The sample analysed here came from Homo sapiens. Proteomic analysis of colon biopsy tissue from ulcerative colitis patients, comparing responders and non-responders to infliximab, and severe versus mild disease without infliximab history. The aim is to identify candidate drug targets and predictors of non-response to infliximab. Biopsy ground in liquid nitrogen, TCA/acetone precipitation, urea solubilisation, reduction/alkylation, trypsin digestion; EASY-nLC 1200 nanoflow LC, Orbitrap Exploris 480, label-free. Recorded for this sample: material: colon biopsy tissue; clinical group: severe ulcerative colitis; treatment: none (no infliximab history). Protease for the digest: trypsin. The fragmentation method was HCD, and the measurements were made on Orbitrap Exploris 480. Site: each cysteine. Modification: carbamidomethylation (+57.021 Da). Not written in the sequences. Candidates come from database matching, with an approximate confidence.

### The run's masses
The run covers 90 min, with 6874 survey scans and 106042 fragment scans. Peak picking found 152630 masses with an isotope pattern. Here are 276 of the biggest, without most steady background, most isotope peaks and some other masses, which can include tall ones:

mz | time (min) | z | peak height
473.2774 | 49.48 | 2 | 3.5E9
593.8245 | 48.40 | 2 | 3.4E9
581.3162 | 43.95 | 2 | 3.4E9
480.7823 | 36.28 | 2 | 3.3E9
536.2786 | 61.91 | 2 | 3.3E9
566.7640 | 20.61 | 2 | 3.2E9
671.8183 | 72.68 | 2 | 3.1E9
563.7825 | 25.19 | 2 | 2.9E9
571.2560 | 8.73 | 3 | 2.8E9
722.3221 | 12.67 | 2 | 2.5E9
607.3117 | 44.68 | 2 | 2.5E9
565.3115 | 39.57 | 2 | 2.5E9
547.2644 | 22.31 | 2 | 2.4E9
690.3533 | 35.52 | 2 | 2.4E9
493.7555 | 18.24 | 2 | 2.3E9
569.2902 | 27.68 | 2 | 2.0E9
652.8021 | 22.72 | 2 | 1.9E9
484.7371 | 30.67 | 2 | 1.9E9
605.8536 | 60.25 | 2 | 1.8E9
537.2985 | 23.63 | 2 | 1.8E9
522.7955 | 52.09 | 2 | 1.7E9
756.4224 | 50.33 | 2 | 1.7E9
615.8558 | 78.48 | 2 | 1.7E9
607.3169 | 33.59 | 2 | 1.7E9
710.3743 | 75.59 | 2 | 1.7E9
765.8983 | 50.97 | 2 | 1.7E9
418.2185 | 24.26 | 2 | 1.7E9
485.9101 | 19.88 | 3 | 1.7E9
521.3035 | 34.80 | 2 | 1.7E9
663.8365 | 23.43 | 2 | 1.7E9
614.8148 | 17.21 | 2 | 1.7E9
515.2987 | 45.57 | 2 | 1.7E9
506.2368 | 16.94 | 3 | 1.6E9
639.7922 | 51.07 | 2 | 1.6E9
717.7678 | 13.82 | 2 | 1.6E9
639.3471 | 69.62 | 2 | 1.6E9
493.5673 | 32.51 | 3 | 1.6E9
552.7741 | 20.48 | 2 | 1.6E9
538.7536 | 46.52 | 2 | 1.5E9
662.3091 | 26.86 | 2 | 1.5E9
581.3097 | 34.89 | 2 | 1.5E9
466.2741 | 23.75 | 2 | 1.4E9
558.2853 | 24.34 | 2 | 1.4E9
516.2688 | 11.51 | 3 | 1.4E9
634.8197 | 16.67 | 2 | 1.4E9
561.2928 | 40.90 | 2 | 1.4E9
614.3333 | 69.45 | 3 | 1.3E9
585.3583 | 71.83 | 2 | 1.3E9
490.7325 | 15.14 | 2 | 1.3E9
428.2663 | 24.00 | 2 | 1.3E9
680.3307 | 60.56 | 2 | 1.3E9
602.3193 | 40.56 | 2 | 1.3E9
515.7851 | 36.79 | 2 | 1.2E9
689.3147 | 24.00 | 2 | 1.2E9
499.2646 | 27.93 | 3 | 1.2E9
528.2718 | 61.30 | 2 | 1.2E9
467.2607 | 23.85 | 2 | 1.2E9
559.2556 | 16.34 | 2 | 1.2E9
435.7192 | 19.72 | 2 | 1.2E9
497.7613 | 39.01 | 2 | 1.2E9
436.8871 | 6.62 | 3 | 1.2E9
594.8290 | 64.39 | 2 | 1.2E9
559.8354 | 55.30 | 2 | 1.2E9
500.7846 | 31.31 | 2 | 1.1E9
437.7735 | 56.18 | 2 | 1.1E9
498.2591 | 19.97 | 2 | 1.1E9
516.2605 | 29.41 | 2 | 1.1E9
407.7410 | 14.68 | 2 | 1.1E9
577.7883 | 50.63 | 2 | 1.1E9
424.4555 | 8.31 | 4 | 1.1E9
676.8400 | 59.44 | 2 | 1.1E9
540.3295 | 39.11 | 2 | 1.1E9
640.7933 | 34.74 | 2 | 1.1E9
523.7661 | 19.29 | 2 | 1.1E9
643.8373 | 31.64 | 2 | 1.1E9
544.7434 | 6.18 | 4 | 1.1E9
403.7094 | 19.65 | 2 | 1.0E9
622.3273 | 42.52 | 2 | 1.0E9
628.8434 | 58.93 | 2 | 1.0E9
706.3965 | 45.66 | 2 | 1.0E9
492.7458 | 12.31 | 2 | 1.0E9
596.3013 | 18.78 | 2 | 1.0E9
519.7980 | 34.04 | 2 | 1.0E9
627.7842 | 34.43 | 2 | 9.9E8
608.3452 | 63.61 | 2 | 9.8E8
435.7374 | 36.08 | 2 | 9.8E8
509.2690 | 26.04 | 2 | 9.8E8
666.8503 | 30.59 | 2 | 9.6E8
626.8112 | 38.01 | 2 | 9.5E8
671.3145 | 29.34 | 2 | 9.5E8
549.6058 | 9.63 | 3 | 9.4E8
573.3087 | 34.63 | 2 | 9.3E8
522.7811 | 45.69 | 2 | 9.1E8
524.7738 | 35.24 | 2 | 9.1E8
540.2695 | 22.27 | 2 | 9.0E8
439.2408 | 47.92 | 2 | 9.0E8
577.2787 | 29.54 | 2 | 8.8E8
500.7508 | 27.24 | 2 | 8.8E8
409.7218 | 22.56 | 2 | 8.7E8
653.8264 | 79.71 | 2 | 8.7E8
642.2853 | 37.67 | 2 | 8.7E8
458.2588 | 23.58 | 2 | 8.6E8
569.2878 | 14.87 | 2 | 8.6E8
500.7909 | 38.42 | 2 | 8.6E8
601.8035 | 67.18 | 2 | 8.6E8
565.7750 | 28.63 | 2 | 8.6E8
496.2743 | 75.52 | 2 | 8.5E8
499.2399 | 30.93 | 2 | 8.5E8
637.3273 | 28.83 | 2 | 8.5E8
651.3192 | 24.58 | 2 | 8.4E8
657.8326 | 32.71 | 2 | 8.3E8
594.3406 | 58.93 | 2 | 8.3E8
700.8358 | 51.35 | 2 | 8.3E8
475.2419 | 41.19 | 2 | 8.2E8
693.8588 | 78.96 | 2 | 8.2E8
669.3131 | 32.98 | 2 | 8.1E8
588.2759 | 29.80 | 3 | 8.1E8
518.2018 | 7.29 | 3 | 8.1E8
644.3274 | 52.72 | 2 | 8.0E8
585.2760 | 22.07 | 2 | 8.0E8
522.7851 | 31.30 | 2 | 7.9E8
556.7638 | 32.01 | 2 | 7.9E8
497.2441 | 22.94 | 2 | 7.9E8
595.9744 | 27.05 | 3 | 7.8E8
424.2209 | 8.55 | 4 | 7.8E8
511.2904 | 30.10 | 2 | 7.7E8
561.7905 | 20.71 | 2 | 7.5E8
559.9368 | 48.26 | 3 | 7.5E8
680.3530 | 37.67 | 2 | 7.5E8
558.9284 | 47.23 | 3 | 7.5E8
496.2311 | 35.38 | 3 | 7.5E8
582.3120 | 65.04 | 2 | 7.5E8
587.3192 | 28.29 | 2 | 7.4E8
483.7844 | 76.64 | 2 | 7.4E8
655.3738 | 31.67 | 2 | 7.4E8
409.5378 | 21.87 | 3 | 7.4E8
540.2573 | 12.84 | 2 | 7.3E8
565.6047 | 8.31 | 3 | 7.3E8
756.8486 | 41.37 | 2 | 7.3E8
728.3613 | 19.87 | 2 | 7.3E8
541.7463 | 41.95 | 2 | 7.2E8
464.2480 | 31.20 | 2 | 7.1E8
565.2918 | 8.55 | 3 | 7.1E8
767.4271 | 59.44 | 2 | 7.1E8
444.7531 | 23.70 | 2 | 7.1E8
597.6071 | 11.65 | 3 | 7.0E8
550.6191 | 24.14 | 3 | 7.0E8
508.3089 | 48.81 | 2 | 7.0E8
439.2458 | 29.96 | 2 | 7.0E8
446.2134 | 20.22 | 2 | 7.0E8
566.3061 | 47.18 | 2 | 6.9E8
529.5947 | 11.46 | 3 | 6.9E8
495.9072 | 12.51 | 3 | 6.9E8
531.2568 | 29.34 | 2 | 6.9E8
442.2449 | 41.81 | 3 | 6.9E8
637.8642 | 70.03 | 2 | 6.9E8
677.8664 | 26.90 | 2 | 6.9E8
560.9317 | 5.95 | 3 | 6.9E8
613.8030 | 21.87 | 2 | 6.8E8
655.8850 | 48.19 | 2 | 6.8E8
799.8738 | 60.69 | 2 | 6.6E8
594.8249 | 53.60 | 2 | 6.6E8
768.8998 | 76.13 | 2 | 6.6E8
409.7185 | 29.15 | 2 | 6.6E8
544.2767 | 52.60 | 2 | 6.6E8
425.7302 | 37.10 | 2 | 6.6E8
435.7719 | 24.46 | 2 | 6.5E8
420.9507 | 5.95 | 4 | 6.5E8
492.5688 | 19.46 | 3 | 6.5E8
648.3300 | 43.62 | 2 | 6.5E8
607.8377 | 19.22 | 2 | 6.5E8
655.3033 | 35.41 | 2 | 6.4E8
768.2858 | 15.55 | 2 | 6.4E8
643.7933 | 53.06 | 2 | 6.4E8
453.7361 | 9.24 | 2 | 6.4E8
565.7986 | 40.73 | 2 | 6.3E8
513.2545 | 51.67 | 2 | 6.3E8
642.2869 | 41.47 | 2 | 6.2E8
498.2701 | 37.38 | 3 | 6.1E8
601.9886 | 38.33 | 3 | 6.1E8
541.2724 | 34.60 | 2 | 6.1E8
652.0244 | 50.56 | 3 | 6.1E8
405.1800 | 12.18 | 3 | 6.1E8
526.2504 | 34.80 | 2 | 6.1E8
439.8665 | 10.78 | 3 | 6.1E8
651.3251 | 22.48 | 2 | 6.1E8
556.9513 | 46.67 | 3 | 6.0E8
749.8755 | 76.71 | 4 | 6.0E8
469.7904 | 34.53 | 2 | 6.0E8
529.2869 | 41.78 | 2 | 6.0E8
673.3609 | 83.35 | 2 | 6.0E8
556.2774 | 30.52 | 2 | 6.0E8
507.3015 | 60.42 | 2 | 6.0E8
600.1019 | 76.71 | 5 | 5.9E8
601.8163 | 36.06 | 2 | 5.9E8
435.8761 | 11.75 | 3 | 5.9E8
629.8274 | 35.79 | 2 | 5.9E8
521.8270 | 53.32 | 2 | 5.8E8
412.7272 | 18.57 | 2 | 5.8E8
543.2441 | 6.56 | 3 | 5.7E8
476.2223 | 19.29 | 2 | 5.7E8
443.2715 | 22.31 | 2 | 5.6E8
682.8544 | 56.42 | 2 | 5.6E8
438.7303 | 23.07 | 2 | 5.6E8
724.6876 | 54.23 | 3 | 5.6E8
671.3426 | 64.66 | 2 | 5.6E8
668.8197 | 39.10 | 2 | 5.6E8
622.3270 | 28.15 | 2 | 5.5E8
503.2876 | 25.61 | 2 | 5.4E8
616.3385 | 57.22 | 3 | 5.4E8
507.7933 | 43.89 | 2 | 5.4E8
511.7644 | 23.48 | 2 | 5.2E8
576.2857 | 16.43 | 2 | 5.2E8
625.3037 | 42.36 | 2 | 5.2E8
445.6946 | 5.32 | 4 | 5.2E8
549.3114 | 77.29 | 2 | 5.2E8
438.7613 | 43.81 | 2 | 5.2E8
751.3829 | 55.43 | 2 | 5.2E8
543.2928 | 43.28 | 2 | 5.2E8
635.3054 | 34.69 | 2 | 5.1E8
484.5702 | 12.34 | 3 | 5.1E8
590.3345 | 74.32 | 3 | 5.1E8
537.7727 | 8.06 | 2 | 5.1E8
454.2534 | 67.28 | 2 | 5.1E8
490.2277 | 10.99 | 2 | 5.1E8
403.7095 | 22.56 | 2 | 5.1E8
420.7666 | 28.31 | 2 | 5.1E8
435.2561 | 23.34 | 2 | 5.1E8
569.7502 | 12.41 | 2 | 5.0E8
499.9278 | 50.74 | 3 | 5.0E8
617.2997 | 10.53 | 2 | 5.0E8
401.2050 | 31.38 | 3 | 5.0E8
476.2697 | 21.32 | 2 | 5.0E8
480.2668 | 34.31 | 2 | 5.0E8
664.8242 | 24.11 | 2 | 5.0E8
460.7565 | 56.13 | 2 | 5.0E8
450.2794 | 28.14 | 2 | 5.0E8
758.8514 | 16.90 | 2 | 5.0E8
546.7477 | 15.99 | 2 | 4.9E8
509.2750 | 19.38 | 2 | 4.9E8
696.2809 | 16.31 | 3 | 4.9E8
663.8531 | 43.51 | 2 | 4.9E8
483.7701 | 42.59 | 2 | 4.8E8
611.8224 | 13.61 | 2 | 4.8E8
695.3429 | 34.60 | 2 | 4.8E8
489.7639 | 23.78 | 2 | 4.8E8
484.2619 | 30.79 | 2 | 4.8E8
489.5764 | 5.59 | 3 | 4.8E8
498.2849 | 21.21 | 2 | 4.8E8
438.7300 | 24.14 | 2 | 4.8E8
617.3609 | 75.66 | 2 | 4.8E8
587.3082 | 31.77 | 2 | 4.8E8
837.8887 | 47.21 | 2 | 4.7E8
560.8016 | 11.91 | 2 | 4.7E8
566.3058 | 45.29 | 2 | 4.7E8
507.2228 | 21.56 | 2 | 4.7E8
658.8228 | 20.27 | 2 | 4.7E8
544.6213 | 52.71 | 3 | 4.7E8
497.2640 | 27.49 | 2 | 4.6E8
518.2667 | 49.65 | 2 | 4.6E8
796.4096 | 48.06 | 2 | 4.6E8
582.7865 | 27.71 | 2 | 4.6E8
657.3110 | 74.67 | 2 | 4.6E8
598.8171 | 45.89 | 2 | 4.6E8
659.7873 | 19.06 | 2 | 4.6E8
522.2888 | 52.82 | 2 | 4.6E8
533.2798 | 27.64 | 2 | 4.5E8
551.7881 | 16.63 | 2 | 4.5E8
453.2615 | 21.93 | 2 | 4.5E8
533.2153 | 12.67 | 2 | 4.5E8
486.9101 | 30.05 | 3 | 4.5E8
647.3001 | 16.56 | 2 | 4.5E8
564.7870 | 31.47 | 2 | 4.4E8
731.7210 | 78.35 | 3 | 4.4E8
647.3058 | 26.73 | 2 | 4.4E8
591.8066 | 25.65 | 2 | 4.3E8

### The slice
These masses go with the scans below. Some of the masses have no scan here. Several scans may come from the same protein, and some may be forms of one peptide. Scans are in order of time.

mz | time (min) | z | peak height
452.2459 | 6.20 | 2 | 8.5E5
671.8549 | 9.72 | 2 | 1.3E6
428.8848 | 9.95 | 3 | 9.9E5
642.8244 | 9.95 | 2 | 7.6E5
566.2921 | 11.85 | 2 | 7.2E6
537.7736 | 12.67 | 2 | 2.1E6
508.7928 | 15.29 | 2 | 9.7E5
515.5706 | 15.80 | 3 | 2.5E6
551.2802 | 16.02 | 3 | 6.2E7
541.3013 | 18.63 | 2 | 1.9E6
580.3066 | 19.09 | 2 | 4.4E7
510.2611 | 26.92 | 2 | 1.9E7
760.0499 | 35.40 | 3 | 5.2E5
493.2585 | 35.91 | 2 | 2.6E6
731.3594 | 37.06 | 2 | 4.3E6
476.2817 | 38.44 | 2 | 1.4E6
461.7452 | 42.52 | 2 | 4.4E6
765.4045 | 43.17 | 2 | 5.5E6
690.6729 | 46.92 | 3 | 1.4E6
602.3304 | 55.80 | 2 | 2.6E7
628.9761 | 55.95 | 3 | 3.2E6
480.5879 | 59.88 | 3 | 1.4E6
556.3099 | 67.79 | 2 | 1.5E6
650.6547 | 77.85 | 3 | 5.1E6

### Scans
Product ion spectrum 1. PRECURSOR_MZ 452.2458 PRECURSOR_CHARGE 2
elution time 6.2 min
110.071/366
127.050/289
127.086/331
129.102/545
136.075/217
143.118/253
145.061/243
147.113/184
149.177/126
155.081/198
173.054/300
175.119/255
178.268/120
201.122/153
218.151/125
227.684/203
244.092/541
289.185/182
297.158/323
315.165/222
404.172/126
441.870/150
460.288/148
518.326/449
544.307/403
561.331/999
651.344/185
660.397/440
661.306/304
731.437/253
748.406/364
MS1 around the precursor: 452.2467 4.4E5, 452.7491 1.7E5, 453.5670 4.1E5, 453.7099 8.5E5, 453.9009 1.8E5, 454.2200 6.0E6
Assigned peaks: 147.113 (y1), 218.151 (y2), 289.185 (y3), 460.288 (y4), 561.331 (y5), 660.397 (y6), 731.437 (y7), 173.054 (b2), 244.092 (b3), 129.102 (y1-H2O), 201.122 (y2-NH3), 544.307 (y5-NH3), 145.061 (a2)
ID: GDAVTK(carb)AAK
Match probability: 90%
From: Proteasome activator complex subunit 1 (PSME1, Q06323)

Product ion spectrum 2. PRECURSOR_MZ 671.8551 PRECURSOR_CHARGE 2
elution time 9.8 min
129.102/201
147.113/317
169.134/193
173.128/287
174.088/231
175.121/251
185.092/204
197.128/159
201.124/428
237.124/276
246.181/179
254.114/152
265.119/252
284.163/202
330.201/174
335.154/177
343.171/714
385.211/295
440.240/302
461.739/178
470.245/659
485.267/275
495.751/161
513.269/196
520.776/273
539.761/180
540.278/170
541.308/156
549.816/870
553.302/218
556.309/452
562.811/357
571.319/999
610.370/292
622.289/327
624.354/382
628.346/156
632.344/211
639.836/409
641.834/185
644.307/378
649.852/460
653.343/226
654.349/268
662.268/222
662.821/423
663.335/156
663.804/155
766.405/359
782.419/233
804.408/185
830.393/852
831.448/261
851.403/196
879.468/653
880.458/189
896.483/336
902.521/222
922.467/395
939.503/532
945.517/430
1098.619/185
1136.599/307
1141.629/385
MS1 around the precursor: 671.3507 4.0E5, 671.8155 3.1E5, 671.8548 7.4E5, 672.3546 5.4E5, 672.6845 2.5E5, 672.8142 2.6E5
Assigned peaks: none
ID: unassigned

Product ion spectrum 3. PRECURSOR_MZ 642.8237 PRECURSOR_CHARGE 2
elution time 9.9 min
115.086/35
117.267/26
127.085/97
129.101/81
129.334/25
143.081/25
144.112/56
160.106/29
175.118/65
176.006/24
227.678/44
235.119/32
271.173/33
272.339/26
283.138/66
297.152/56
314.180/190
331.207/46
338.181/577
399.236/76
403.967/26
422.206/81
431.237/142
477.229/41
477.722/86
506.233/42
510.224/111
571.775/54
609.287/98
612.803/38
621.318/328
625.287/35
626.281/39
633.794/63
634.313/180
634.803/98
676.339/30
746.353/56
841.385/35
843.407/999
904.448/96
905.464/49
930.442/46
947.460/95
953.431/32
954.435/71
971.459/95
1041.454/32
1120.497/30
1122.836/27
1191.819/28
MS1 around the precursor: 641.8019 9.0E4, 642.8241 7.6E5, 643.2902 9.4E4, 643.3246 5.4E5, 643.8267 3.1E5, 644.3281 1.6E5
Assigned peaks: 175.118 (y1), 338.181 (y2), 510.224 (y4), 609.287 (y5), 746.353 (y6), 843.407 (y7), 422.206 (y7^2), 971.459 (y8), 571.775 (y9^2), 143.081 (b2), 314.180 (b3), 676.339 (b6), 947.460 (b9), 954.435 (y8-NH3), 477.229 (y8-H2O^2), 477.722 (y8-NH3^2), 297.152 (b3-NH3), 930.442 (b9-NH3), 115.086 (a2), 634.313 (prec-NH3^2), 235.119 (int PH), 506.233 (int PHVGD)
ID: AAK(carb)QPHVGDYR
Match probability: 90%
From: Proteasome activator complex subunit 1 (PSME1, Q06323)

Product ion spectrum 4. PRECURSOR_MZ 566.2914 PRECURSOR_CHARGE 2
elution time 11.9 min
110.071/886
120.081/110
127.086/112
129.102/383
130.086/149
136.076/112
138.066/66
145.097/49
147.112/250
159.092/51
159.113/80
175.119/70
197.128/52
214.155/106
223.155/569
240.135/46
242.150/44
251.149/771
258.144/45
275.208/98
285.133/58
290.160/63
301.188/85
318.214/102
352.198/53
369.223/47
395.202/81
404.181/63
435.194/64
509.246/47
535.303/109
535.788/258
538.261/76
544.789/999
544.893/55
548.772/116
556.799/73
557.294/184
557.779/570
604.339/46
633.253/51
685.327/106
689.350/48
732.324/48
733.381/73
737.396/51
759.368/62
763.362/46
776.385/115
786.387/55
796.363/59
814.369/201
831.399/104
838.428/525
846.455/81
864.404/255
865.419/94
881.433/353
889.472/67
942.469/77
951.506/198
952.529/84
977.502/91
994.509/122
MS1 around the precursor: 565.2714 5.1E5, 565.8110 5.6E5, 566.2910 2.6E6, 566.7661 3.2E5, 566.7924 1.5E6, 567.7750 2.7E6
Assigned peaks: 147.112 (y1), 318.214 (y2), 881.433 (y7), 994.509 (y8), 251.149 (b2), 352.198 (b3), 538.261 (b5), 685.327 (b6), 814.369 (b7), 129.102 (y1-H2O), 130.086 (y1-NH3), 301.188 (y2-NH3), 763.362 (y6-NH3), 864.404 (y7-NH3), 796.363 (b7-H2O), 223.155 (a2), 557.779 (prec-NH3^2), 110.071 (immonium H), 120.081 (immonium F)
ID: HLTGEFEK(carb)K
Match probability: 90%
From: GTP-binding nuclear protein Ran (RAN, P62826)

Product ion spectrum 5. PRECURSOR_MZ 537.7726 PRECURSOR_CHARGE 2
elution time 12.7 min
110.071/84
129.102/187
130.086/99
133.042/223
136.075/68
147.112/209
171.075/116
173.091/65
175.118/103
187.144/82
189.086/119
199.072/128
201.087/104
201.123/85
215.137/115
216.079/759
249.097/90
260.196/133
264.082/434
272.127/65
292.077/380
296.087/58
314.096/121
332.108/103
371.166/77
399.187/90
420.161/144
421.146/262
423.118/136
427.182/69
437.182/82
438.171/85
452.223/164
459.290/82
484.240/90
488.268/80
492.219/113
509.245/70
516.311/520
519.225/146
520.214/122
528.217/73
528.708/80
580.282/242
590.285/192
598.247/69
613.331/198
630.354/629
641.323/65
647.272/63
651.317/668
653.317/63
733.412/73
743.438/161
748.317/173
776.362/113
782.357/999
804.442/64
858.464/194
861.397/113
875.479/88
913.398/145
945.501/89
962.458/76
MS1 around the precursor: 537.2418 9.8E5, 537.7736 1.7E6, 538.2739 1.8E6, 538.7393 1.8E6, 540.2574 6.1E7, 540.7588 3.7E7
Assigned peaks: 147.112 (y1), 260.196 (y2), 459.290 (y4), 516.311 (y5), 630.354 (y6), 743.438 (y7), 858.464 (y8), 945.501 (y9), 332.108 (b3), 129.102 (y1-H2O), 130.086 (y1-NH3), 613.331 (y6-NH3), 199.072 (b2-H2O), 314.096 (b3-H2O), 427.182 (b4-H2O), 598.247 (b6-H2O), 189.086 (a2), 371.166 (int NGAQ)
ID: ESDLNGAQIK
Match probability: 99%
From: Lamin-B1 (LMNB1, P20700)
Probably mixed in: CMMAQYNR, charge 2, m/z 537.22; its peaks: 175.118 (y1), 292.077 (b2), 423.118 (b3), 452.223 (y3), 580.282 (y4), 651.317 (y5), 782.357 (y6), 913.398 (y7)

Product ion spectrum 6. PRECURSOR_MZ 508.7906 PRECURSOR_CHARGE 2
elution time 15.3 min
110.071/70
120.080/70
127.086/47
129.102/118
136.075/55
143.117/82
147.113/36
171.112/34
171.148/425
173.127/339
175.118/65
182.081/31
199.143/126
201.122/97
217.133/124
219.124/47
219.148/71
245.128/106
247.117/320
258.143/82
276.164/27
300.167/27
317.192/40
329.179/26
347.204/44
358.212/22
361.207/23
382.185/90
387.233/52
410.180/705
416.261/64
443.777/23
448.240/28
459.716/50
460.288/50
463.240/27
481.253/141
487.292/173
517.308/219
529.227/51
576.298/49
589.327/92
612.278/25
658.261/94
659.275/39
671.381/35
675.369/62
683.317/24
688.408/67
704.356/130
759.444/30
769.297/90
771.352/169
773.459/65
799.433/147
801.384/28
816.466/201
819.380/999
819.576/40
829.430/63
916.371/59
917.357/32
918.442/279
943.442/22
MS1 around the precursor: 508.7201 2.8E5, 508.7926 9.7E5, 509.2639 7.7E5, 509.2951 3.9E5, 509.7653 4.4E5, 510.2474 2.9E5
Assigned peaks: 175.118 (y1), 317.192 (y3), 416.261 (y4), 517.308 (y5), 688.408 (y6), 759.444 (y7), 816.466 (y8), 201.122 (b2), 258.143 (b3), 329.179 (b4), 300.167 (y3-NH3), 671.381 (y6-NH3), 799.433 (y8-NH3), 173.127 (a2)
ID: SLGAK(carb)TVAAR
Match probability: 90%
From: Serine dehydratase-like (SDSL, Q96GA7)

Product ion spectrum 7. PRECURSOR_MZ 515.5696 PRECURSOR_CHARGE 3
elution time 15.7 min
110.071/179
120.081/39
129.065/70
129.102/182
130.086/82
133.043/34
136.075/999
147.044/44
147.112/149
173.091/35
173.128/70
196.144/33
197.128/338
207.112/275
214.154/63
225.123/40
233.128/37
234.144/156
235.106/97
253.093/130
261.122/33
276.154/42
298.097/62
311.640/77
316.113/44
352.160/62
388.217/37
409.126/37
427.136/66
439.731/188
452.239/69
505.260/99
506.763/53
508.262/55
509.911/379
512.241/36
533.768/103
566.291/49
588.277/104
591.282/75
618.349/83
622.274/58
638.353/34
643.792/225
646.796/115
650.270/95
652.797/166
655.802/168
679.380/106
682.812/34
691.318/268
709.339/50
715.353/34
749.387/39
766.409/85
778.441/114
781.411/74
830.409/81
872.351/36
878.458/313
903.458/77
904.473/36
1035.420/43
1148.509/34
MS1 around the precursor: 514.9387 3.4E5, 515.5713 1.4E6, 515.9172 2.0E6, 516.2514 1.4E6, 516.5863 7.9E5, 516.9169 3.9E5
Assigned peaks: 147.112 (y1), 234.144 (y2), 638.353 (y5), 766.409 (y6), 903.458 (y7), 452.239 (y7^2), 533.768 (y8^2), 591.282 (y9^2), 655.802 (y10^2), 691.318 (y11^2), 235.106 (b2), 1035.420 (b8), 129.102 (y1-H2O), 130.086 (y1-NH3), 749.387 (y6-NH3), 646.796 (y10-H2O^2), 682.812 (y11-NH3^2), 207.112 (a2), 316.113 (int AED), 110.071 (immonium H), 136.075 (immonium Y)
ID: YAEDYHQQYLSK
Match probability: 99%
From: Mitochondrial peptide methionine sulfoxide reductase (MSRA, Q9UJ68)

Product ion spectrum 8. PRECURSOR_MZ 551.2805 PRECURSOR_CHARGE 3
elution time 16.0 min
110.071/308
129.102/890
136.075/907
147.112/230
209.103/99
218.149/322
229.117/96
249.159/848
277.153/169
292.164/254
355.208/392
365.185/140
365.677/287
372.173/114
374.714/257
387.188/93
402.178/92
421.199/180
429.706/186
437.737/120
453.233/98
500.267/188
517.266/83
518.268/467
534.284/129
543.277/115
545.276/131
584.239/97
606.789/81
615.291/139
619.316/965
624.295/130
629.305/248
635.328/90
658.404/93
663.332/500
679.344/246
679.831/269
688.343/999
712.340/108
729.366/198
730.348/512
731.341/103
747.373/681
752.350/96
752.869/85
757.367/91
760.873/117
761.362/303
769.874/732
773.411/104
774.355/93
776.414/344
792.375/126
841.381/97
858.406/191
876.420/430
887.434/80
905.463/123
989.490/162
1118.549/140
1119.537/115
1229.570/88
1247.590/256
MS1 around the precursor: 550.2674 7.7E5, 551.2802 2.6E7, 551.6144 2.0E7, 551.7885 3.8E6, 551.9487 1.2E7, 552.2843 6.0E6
Assigned peaks: 147.112 (y1), 218.149 (y2), 355.208 (y3), 518.268 (y4), 619.316 (y5), 747.373 (y6), 876.420 (y7), 989.490 (y8), 1118.549 (y9), 1247.590 (y10), 624.295 (y10^2), 688.343 (y11^2), 769.874 (y12^2), 277.153 (b2), 534.284 (b4), 663.332 (b5), 776.414 (b6), 905.463 (b7), 453.233 (b7^2), 517.266 (b8^2), 129.102 (y1-H2O), 729.366 (y6-H2O), 730.348 (y6-NH3), 365.185 (y6-H2O^2), 365.677 (y6-NH3^2), 858.406 (y7-H2O), 429.706 (y7-H2O^2), 1229.570 (y10-H2O), 615.291 (y10-H2O^2), 679.344 (y11-H2O^2), 679.831 (y11-NH3^2), 760.873 (y12-H2O^2), 761.362 (y12-NH3^2), 249.159 (a2), 545.276 (prec-H2O^3), 209.103 (int HA), 292.164 (int YK), 372.173 (int EEL), 387.188 (int KEE), 402.178 (int TYH), 500.267 (int KEEL), 110.071 (immonium H), 136.075 (immonium Y)
ID: LYKEELEQTYHAK
Match probability: 99%
From: Lamin-B1 (LMNB1, P20700)

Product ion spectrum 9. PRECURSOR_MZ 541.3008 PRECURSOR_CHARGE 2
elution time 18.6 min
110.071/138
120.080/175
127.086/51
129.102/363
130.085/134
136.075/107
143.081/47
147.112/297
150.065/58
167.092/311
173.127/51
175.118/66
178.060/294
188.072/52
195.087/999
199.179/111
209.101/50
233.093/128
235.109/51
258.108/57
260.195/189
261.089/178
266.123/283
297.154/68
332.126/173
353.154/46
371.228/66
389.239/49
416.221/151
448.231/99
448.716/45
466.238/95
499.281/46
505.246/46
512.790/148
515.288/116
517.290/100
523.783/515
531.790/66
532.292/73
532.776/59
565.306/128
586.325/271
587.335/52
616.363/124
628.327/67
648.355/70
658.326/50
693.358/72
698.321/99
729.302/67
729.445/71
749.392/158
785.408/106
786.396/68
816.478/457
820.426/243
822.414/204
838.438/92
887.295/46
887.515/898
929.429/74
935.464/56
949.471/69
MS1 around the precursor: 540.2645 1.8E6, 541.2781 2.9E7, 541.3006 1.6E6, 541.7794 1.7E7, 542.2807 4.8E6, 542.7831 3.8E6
Assigned peaks: 147.112 (y1), 260.195 (y2), 389.239 (y3), 517.290 (y4), 616.363 (y5), 729.445 (y6), 816.478 (y7), 887.515 (y8), 512.790 (y9^2), 195.087 (b2), 266.123 (b3), 353.154 (b4), 466.238 (b5), 565.306 (b6), 693.358 (b7), 129.102 (y1-H2O), 130.085 (y1-NH3), 371.228 (y3-H2O), 499.281 (y4-H2O), 448.231 (b5-H2O), 167.092 (a2), 532.292 (prec-H2O^2), 209.101 (int HA), 258.108 (int QE), 110.071 (immonium H)
ID: GHASLVQELK
Match probability: 99%
From: Serine dehydratase-like (SDSL, Q96GA7)

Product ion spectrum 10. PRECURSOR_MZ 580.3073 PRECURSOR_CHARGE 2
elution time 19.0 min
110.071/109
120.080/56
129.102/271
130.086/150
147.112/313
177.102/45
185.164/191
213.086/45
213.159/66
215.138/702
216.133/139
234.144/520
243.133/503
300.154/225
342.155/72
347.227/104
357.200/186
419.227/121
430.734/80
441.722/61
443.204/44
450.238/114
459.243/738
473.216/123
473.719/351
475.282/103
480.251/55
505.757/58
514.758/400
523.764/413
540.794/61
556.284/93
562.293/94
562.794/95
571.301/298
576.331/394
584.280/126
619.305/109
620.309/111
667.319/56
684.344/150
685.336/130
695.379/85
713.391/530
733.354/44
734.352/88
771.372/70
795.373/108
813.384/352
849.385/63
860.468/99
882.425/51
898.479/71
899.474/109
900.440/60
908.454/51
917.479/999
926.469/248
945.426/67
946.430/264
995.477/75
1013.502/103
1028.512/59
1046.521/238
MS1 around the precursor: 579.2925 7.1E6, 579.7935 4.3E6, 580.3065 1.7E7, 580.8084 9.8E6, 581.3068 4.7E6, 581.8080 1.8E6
Assigned peaks: 147.112 (y1), 234.144 (y2), 347.227 (y3), 475.282 (y4), 576.331 (y5), 713.391 (y6), 357.200 (y6^2), 430.734 (y7^2), 917.479 (y8), 459.243 (y8^2), 1046.521 (y9), 523.764 (y9^2), 243.133 (b2), 300.154 (b3), 584.280 (b5), 813.384 (b7), 926.469 (b8), 1013.502 (b9), 129.102 (y1-H2O), 130.086 (y1-NH3), 216.133 (y2-H2O), 695.379 (y6-H2O), 899.474 (y8-H2O), 450.238 (y8-H2O^2), 1028.512 (y9-H2O), 514.758 (y9-H2O^2), 667.319 (b6-H2O), 795.373 (b7-H2O), 908.454 (b8-H2O), 215.138 (a2), 556.284 (a5), 898.479 (a8), 571.301 (prec-H2O^2), 342.155 (int GFH), 443.204 (int GFHT), 480.251 (int HTQI), 110.071 (immonium H), 120.080 (immonium F)
ID: LEGFHTQISK
Match probability: 99%
From: Proteasome activator complex subunit 1 (PSME1, Q06323)

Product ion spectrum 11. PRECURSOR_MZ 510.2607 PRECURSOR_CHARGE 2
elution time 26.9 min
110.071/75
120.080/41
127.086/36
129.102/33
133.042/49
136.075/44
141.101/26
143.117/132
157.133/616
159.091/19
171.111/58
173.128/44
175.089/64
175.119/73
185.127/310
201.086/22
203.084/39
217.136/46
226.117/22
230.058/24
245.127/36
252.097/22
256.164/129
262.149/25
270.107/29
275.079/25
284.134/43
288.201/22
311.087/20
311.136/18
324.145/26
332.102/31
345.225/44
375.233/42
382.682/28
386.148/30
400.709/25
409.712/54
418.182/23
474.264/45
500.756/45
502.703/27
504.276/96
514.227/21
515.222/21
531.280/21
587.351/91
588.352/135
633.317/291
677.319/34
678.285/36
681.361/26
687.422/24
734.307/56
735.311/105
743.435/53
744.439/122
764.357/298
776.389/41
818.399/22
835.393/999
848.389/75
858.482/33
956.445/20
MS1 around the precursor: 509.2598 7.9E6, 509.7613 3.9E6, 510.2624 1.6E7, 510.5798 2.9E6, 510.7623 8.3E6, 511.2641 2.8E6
Assigned peaks: 175.119 (y1), 262.149 (y2), 375.233 (y3), 504.276 (y4), 633.317 (y5), 764.357 (y6), 382.682 (y6^2), 835.393 (y7), 185.127 (b2), 256.164 (b3), 157.133 (a2), 175.089 (int AM-CO), 203.084 (int AM)
ID: AIAMEEISR
Match probability: 99%
From: Short-chain specific acyl-CoA dehydrogenase, mitochondrial (ACADS, P16219)

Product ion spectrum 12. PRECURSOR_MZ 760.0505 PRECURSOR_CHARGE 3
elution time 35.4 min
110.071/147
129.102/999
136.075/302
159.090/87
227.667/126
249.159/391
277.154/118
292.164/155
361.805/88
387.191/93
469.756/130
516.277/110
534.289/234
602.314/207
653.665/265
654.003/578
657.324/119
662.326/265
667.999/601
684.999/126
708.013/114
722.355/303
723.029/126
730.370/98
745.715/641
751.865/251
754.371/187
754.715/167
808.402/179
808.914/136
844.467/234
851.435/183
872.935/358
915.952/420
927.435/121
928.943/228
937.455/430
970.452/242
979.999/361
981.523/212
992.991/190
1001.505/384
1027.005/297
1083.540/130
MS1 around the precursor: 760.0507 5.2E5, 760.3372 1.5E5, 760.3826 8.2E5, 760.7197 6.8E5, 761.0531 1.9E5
Assigned peaks: 602.314 (y5), 844.467 (y7), 981.523 (y8), 751.865 (y12^2), 808.402 (y13^2), 872.935 (y14^2), 937.455 (y15^2), 1001.505 (y16^2), 667.999 (y16^3), 722.355 (y17^3), 277.154 (b2), 534.289 (b4), 928.943 (y15-NH3^2), 992.991 (y16-NH3^2), 516.277 (b4-H2O), 249.159 (a2), 754.371 (prec-NH3^3), 110.071 (immonium H), 136.075 (immonium Y)
ID: LYKEELEQTYHAK(carb)LENAR
Match probability: 30%
From: Lamin-B1 (LMNB1, P20700), if the peptide is right

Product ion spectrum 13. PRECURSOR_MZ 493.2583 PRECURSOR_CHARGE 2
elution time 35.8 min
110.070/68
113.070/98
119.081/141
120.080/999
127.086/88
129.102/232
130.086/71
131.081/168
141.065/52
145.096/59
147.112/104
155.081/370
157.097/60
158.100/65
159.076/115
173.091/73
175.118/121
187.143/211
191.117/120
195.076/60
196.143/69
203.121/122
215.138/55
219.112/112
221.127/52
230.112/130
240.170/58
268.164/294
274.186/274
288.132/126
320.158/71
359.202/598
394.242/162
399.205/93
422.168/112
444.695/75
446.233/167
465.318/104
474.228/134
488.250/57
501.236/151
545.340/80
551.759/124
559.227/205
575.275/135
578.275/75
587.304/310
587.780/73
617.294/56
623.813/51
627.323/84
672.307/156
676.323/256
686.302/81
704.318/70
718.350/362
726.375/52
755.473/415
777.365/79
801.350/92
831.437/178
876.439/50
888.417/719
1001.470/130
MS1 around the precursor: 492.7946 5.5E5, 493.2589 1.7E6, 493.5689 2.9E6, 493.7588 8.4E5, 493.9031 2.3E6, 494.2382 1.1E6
Assigned peaks: 175.118 (y1), 359.202 (y3), 474.228 (y4), 718.350 (y6), 831.437 (y7), 155.081 (b2), 268.164 (b3), 399.205 (b4), 127.086 (a2), 240.170 (a3)
ID: PGLMLDPSR
Match probability: 99%
From: Latent-transforming growth factor beta-binding protein 2 (LTBP2, Q14767)

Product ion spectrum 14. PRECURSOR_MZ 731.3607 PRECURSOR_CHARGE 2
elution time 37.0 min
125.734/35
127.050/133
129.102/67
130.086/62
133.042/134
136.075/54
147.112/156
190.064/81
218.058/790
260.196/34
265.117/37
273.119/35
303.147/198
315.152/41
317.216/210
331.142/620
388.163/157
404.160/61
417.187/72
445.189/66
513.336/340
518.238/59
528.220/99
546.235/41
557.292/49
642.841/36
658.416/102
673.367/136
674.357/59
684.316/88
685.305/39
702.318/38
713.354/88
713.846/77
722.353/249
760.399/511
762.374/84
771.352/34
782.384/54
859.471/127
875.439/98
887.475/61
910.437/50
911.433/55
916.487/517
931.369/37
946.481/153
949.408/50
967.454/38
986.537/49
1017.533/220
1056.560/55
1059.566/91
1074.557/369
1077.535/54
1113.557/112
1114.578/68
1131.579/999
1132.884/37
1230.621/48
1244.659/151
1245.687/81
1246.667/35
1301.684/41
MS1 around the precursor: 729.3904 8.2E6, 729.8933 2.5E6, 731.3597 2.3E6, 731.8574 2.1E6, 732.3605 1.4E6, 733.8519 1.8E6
Assigned peaks: 147.112 (y1), 260.196 (y2), 317.216 (y3), 513.336 (y5), 673.367 (y6), 760.399 (y7), 859.471 (y8), 916.487 (y9), 1017.533 (y10), 1074.557 (y11), 1131.579 (y12), 1244.659 (y13), 1301.684 (y14), 218.058 (b2), 331.142 (b3), 388.163 (b4), 445.189 (b5), 546.235 (b6), 702.318 (b8), 129.102 (y1-H2O), 130.086 (y1-NH3), 1113.557 (y12-H2O), 557.292 (y12-H2O^2), 528.220 (b6-H2O), 684.316 (b8-H2O), 931.369 (b10-H2O), 133.042 (a1), 190.064 (a2), 303.147 (a3), 417.187 (a5), 518.238 (a6), 722.353 (prec-H2O^2), 273.119 (int GGTG), 404.160 (int GVSC)
ID: CGLGGTGVSCPVGIK
Match probability: 99%
From: Mitochondrial peptide methionine sulfoxide reductase (MSRA, Q9UJ68)

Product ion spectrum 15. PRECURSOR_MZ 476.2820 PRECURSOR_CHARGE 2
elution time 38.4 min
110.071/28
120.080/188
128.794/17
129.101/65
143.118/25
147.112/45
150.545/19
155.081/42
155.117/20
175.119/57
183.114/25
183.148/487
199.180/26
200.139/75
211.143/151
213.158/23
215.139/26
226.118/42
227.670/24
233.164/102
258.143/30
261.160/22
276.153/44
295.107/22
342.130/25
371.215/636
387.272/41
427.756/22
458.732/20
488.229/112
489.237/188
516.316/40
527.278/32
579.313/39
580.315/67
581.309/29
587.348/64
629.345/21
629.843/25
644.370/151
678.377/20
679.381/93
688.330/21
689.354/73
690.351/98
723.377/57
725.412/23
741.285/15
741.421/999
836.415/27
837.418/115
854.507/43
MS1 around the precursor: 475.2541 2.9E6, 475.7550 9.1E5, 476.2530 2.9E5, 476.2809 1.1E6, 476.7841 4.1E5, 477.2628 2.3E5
Assigned peaks: 175.119 (y1), 387.272 (y3), 516.316 (y4), 587.348 (y5), 644.370 (y6), 741.421 (y7), 371.215 (y7^2), 854.507 (y8), 427.756 (y8^2), 211.143 (b2), 678.377 (b7), 183.148 (a2), 155.081 (int PG), 213.158 (int LV), 226.118 (int PGA)
ID: PLPGAELVR
Match probability: 99%
From: LYR motif-containing protein 9 (LYRM9, A8MSI8)

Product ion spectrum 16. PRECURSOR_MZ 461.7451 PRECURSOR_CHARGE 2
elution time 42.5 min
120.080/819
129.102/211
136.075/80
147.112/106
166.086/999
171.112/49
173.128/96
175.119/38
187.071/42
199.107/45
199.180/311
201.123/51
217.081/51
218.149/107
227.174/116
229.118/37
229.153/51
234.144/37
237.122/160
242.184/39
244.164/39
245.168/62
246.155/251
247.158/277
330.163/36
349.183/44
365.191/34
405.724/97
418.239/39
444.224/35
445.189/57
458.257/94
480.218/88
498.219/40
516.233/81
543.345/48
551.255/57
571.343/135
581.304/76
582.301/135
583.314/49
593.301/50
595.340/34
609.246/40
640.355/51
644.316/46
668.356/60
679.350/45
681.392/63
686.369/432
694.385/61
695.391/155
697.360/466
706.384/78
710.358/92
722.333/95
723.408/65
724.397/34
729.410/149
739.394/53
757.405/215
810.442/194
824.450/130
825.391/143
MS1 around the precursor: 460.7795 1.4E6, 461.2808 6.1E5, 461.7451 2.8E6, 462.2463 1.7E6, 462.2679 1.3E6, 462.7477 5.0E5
Assigned peaks: 166.086 (y1), 237.122 (y2), 242.184 (b2), 458.257 (b4), 571.343 (b5), 686.369 (b6), 757.405 (b7), 668.356 (b6-H2O), 739.394 (b7-H2O), 543.345 (a5), 729.410 (a7), 330.163 (int ISE), 445.189 (int SELD), 120.080 (immonium F)
ID: KISELDAF
Match probability: 98%
From: Proteasome activator complex subunit 1 (PSME1, Q06323)

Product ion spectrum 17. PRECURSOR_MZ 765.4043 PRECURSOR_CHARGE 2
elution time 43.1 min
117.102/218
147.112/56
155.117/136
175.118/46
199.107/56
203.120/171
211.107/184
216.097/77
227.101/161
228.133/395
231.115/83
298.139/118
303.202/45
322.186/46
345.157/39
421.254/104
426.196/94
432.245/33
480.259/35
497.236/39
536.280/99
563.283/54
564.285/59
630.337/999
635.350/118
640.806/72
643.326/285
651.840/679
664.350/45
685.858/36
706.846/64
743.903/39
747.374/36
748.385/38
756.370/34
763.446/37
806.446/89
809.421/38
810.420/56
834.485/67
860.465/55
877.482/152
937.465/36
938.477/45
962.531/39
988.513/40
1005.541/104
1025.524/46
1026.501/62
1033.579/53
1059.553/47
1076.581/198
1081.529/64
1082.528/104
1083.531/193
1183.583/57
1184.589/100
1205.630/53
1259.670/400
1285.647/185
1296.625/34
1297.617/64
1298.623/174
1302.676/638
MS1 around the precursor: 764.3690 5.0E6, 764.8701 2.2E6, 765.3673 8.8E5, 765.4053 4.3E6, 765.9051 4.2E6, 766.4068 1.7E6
Assigned peaks: 175.118 (y1), 322.186 (y2), 421.254 (y3), 536.280 (y4), 635.350 (y5), 806.446 (y6), 877.482 (y7), 1005.541 (y8), 1076.581 (y9), 1205.630 (y10), 1302.676 (y11), 651.840 (y11^2), 228.133 (b2), 860.465 (y7-NH3), 988.513 (y8-NH3), 1059.553 (y9-NH3), 1285.647 (y11-NH3), 643.326 (y11-NH3^2), 211.107 (b2-NH3), 199.107 (int PE-CO), 227.101 (int PE), 298.139 (int PEA), 426.196 (int QPEA), 497.236 (int PEAQA)
ID: VQPEAQAK(carb)VDVFR
Match probability: 90%
From: Proteasome activator complex subunit 1 (PSME1, Q06323)

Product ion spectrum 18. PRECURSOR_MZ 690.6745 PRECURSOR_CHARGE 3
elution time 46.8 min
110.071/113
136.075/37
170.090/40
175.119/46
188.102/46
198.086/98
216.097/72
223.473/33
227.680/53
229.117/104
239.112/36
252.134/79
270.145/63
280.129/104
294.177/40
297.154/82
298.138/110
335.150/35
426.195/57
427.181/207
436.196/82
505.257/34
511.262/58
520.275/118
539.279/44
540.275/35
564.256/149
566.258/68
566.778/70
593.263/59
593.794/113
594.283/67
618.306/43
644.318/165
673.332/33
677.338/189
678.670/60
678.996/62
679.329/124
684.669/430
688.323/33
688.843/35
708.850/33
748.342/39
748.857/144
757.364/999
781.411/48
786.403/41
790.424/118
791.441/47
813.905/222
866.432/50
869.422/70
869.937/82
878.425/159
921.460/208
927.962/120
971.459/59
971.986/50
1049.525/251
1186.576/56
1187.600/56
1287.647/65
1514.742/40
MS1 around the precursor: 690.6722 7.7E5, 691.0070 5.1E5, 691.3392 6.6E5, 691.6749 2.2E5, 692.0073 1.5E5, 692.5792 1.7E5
Assigned peaks: 175.119 (y1), 335.150 (y2), 436.196 (y3), 564.256 (y4), 677.338 (y5), 790.424 (y6), 921.460 (y7), 1049.525 (y8), 1186.576 (y9), 593.794 (y9^2), 644.318 (y10^2), 708.850 (y11^2), 757.364 (y12^2), 813.905 (y13^2), 878.425 (y14^2), 927.962 (y15^2), 216.097 (b2), 748.857 (y12-NH3^2), 869.422 (y14-H2O^2), 198.086 (b2-H2O), 297.154 (b3-H2O), 298.138 (b3-NH3), 426.195 (b4-H2O), 427.181 (b4-NH3), 539.279 (b5-H2O), 866.432 (b8-H2O), 188.102 (a2), 684.669 (prec-H2O^3), 229.117 (int VE), 239.112 (int TH), 593.263 (int PETHQ), 110.071 (immonium H)
ID: QSVELPETHQMLLQTCR
Match probability: 99%
From: Short-chain specific acyl-CoA dehydrogenase, mitochondrial (ACADS, P16219)

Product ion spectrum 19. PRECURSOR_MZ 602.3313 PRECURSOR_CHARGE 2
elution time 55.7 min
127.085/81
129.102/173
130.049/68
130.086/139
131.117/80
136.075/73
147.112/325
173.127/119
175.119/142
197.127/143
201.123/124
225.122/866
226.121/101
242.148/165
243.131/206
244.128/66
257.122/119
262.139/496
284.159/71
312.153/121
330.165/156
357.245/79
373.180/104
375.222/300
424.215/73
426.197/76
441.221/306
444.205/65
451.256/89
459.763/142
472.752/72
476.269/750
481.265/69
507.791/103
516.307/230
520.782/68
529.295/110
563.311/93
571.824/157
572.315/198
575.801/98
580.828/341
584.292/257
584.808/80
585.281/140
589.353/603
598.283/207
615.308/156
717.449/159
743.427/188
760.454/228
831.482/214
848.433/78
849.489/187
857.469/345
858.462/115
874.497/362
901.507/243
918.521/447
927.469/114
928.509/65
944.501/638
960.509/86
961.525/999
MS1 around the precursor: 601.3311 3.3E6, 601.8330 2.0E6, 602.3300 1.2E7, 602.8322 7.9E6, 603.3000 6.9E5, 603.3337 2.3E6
Assigned peaks: 147.112 (y1), 476.269 (y4), 589.353 (y5), 831.482 (y7), 918.521 (y8), 459.763 (y8^2), 373.180 (b3), 615.308 (b5), 928.509 (b8), 129.102 (y1-H2O), 130.086 (y1-NH3), 529.295 (y9-NH3^2), 598.283 (b5-NH3), 312.153 (int SEL-H2O), 330.165 (int SEL)
ID: ERSELLLSEK
Match probability: 80%
From: Inhibin beta A chain (INHBA, P08476), if the peptide is right

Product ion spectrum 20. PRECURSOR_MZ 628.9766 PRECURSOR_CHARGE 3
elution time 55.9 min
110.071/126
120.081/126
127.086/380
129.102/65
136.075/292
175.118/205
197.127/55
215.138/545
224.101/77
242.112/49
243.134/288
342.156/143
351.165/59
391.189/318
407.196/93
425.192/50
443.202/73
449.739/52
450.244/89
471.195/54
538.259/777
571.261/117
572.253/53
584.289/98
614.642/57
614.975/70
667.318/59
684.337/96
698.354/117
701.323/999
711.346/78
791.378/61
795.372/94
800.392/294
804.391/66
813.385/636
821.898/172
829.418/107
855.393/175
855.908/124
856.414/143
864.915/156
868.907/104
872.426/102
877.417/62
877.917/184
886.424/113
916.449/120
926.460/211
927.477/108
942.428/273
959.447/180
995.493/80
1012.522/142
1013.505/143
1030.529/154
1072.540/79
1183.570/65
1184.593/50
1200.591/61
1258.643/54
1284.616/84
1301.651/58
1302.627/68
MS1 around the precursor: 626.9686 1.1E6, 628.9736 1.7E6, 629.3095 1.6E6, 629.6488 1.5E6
Compared with scan 10, this peptide measures about 725.31 Da heavier. The peaks in common include that scan's b2, b5, b7, b8 and b9. Moved by the same mass: scan 10's y1 to 872.426 (y6 here), y2 to 959.447 (y7 here), y3 to 1072.540 (y8 here), y4 to 1200.591 (y9 here), y5 to 1301.651 (y10 here).
Assigned peaks: 175.118 (y1), 391.189 (y3), 538.259 (y4), 701.323 (y5), 351.165 (y5^2), 872.426 (y6), 959.447 (y7), 1072.540 (y8), 1200.591 (y9), 1301.651 (y10), 821.898 (y13^2), 886.424 (y14^2), 243.134 (b2), 584.289 (b5), 813.385 (b7), 407.196 (b7^2), 926.460 (b8), 1013.505 (b9), 1184.593 (b10), 791.378 (b13^2), 855.908 (b14^2), 342.156 (y5-H2O^2), 855.393 (y6-NH3), 942.428 (y7-NH3), 1183.570 (y9-NH3), 1284.616 (y10-NH3), 711.346 (y11-NH3^2), 877.417 (y14-H2O^2), 877.917 (y14-NH3^2), 667.318 (b6-H2O), 795.372 (b7-H2O), 995.493 (b9-H2O), 215.138 (a2), 443.202 (int GFHT), 471.195 (int EGFH), 110.071 (immonium H), 120.081 (immonium F), 136.075 (immonium Y), 856.414 (b14^2+i)
ID: LEGFHTQISK(carb)YFSER
Match probability: 90%
From: Proteasome activator complex subunit 1 (PSME1, Q06323)

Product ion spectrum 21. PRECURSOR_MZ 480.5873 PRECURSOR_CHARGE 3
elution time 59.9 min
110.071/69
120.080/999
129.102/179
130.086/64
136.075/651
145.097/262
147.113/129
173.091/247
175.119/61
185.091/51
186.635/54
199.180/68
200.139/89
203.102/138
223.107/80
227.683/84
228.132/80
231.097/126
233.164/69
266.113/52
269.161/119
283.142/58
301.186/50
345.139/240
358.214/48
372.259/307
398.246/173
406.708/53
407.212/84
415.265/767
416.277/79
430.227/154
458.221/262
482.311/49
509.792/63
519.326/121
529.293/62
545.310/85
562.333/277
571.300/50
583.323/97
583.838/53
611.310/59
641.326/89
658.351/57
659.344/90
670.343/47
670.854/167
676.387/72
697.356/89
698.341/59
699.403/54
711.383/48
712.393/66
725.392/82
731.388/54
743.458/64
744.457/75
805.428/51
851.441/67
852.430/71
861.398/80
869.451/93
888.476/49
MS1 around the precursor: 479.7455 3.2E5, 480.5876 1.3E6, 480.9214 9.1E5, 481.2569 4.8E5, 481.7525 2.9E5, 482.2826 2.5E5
Assigned peaks: 147.113 (y1), 415.265 (y3), 562.333 (y4), 725.392 (y5), 869.451 (y7), 231.097 (b2), 345.139 (b3), 458.221 (b4), 571.300 (b5), 129.102 (y1-H2O), 130.086 (y1-NH3), 301.186 (y2-NH3), 398.246 (y3-NH3), 545.310 (y4-NH3), 851.441 (y7-H2O), 852.430 (y7-NH3), 611.310 (b6-NH3), 697.356 (b7-H2O), 698.341 (b7-NH3), 861.398 (b8-NH3), 203.102 (a2), 430.227 (a4), 200.139 (int NL-CO), 228.132 (int NL), 269.161 (int PK(carb)), 120.080 (immonium F), 136.075 (immonium Y)
ID: TENLLGSYFPK(carb)K
Match probability: 90%
From: Proteasome activator complex subunit 1 (PSME1, Q06323)

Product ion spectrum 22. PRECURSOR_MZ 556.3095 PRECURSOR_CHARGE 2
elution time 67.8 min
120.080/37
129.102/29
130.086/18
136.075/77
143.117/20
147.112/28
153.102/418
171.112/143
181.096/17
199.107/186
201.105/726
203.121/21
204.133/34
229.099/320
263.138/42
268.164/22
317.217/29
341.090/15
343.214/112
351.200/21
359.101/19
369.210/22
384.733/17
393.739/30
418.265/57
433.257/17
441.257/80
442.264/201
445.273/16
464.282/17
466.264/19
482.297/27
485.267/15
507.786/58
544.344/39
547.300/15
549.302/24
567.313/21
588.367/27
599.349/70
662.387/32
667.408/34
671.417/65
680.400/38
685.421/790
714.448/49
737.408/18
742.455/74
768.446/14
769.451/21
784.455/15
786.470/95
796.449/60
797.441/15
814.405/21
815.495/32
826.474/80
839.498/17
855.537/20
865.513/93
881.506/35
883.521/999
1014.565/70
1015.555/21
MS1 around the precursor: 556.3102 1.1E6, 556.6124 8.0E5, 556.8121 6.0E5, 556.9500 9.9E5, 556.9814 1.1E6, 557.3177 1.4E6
Assigned peaks: 147.112 (y1), 204.133 (y2), 317.217 (y3), 418.265 (y4), 588.367 (y6), 685.421 (y7), 343.214 (y7^2), 786.470 (y8), 393.739 (y8^2), 883.521 (y9), 442.264 (y9^2), 1014.565 (y10), 507.786 (y10^2), 229.099 (b2), 129.102 (y1-H2O), 130.086 (y1-NH3), 667.408 (y7-H2O), 384.733 (y8-H2O^2), 865.513 (y9-H2O), 433.257 (y9-H2O^2), 201.105 (a2), 547.300 (prec-H2O^2), 143.117 (int GL-CO), 171.112 (int GL), 181.096 (int PT-H2O), 199.107 (int PT), 268.164 (int PGL), 369.210 (int TPGL), 466.264 (int PTPGL), 482.297 (int PGLTL), 567.313 (int PTPGLT)
ID: PMPTPGLTLGK
Match probability: 99%
From: Short-chain specific acyl-CoA dehydrogenase, mitochondrial (ACADS, P16219)

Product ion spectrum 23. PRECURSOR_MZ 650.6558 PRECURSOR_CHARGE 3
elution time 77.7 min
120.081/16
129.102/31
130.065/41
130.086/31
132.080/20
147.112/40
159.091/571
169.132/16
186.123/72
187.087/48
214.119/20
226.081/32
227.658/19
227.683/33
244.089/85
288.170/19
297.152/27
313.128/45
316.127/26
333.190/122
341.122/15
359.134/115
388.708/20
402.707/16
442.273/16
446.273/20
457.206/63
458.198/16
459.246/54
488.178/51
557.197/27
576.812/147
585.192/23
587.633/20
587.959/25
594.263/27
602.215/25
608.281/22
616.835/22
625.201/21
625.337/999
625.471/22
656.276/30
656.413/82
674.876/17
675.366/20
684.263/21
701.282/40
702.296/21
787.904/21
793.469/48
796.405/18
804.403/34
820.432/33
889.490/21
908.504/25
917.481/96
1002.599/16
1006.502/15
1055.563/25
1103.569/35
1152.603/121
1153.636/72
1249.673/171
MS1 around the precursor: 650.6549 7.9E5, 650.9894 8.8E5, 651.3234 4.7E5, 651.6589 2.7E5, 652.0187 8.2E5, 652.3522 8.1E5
Assigned peaks: 147.112 (y1), 333.190 (y2), 446.273 (y3), 656.413 (y5), 793.469 (y6), 908.504 (y7), 1055.563 (y8), 1152.603 (y9), 576.812 (y9^2), 1249.673 (y10), 625.337 (y10^2), 674.876 (y11^2), 796.405 (y13^2), 359.134 (b3), 488.178 (b4), 602.215 (b5), 701.282 (b6), 129.102 (y1-H2O), 130.086 (y1-NH3), 616.835 (y10-NH3^2), 787.904 (y13-NH3^2), 341.122 (b3-H2O), 585.192 (b5-NH3), 684.263 (b6-NH3), 186.123 (int NV-CO), 214.119 (int NV), 316.127 (int WE), 457.206 (int PPFD), 594.263 (int PPFDH), 120.081 (immonium F), 159.091 (immonium W)
ID: DGWENVPPFDHPLIWK
Match probability: 99%
From: Serine dehydratase-like (SDSL, Q96GA7)

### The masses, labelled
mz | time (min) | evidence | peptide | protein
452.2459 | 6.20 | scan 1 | GDAVTK(carb)AAK | PSME1
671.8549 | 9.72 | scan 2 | unlabelled | -
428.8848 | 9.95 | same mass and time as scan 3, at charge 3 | AAK(carb)QPHVGDYR | PSME1
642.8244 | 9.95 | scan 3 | AAK(carb)QPHVGDYR | PSME1
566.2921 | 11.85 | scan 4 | HLTGEFEK(carb)K | RAN
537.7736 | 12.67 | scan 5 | ESDLNGAQIK | LMNB1
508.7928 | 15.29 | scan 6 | SLGAK(carb)TVAAR | SDSL
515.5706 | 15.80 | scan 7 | YAEDYHQQYLSK | MSRA
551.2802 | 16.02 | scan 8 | LYKEELEQTYHAK | LMNB1
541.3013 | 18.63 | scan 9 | GHASLVQELK | SDSL
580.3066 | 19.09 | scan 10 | LEGFHTQISK | PSME1
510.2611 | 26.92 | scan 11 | AIAMEEISR | ACADS
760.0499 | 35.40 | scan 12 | LYKEELEQTYHAK(carb)LENAR (only a guess) | LMNB1, if the peptide is right
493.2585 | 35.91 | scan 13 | PGLMLDPSR | LTBP2
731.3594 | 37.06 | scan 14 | CGLGGTGVSCPVGIK | MSRA
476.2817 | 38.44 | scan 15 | PLPGAELVR | LYRM9
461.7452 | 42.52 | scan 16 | KISELDAF | PSME1
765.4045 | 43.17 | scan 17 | VQPEAQAK(carb)VDVFR | PSME1
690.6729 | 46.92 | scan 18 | QSVELPETHQMLLQTCR | ACADS
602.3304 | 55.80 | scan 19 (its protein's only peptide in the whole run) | ERSELLLSEK (uncertain) | INHBA, if the peptide is right (rests on one peptide)
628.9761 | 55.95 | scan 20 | LEGFHTQISK(carb)YFSER | PSME1
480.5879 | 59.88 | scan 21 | TENLLGSYFPK(carb)K | PSME1
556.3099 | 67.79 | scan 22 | PMPTPGLTLGK | ACADS
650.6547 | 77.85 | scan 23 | DGWENVPPFDHPLIWK | SDSL

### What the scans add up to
- Scans 1, 3, 10, 16, 17, 20 and 21: 7 peptides of Proteasome activator complex subunit 1 (PSME1, Q06323). These scans cover residues 6-18, 25-43 and 167-198 of its 249 residues.
- Scans 5 and 8: 2 peptides of Lamin-B1 (LMNB1, P20700). These scans cover residues 125-134 and 259-271 of its 586 residues. Scan 12 may belong here too.
- Scans 6, 9 and 23: 3 peptides of Serine dehydratase-like (SDSL, Q96GA7). These scans cover residues 134-159 and 228-237 of its 329 residues.
- Scans 7 and 14: 2 peptides of Mitochondrial peptide methionine sulfoxide reductase (MSRA, Q9UJ68). These scans cover residues 203-214 and 220-234 of its 235 residues.
- Scans 11, 18 and 22: 3 peptides of Short-chain specific acyl-CoA dehydrogenase, mitochondrial (ACADS, P16219). These scans cover residues 30-46, 99-107 and 216-226 of its 412 residues.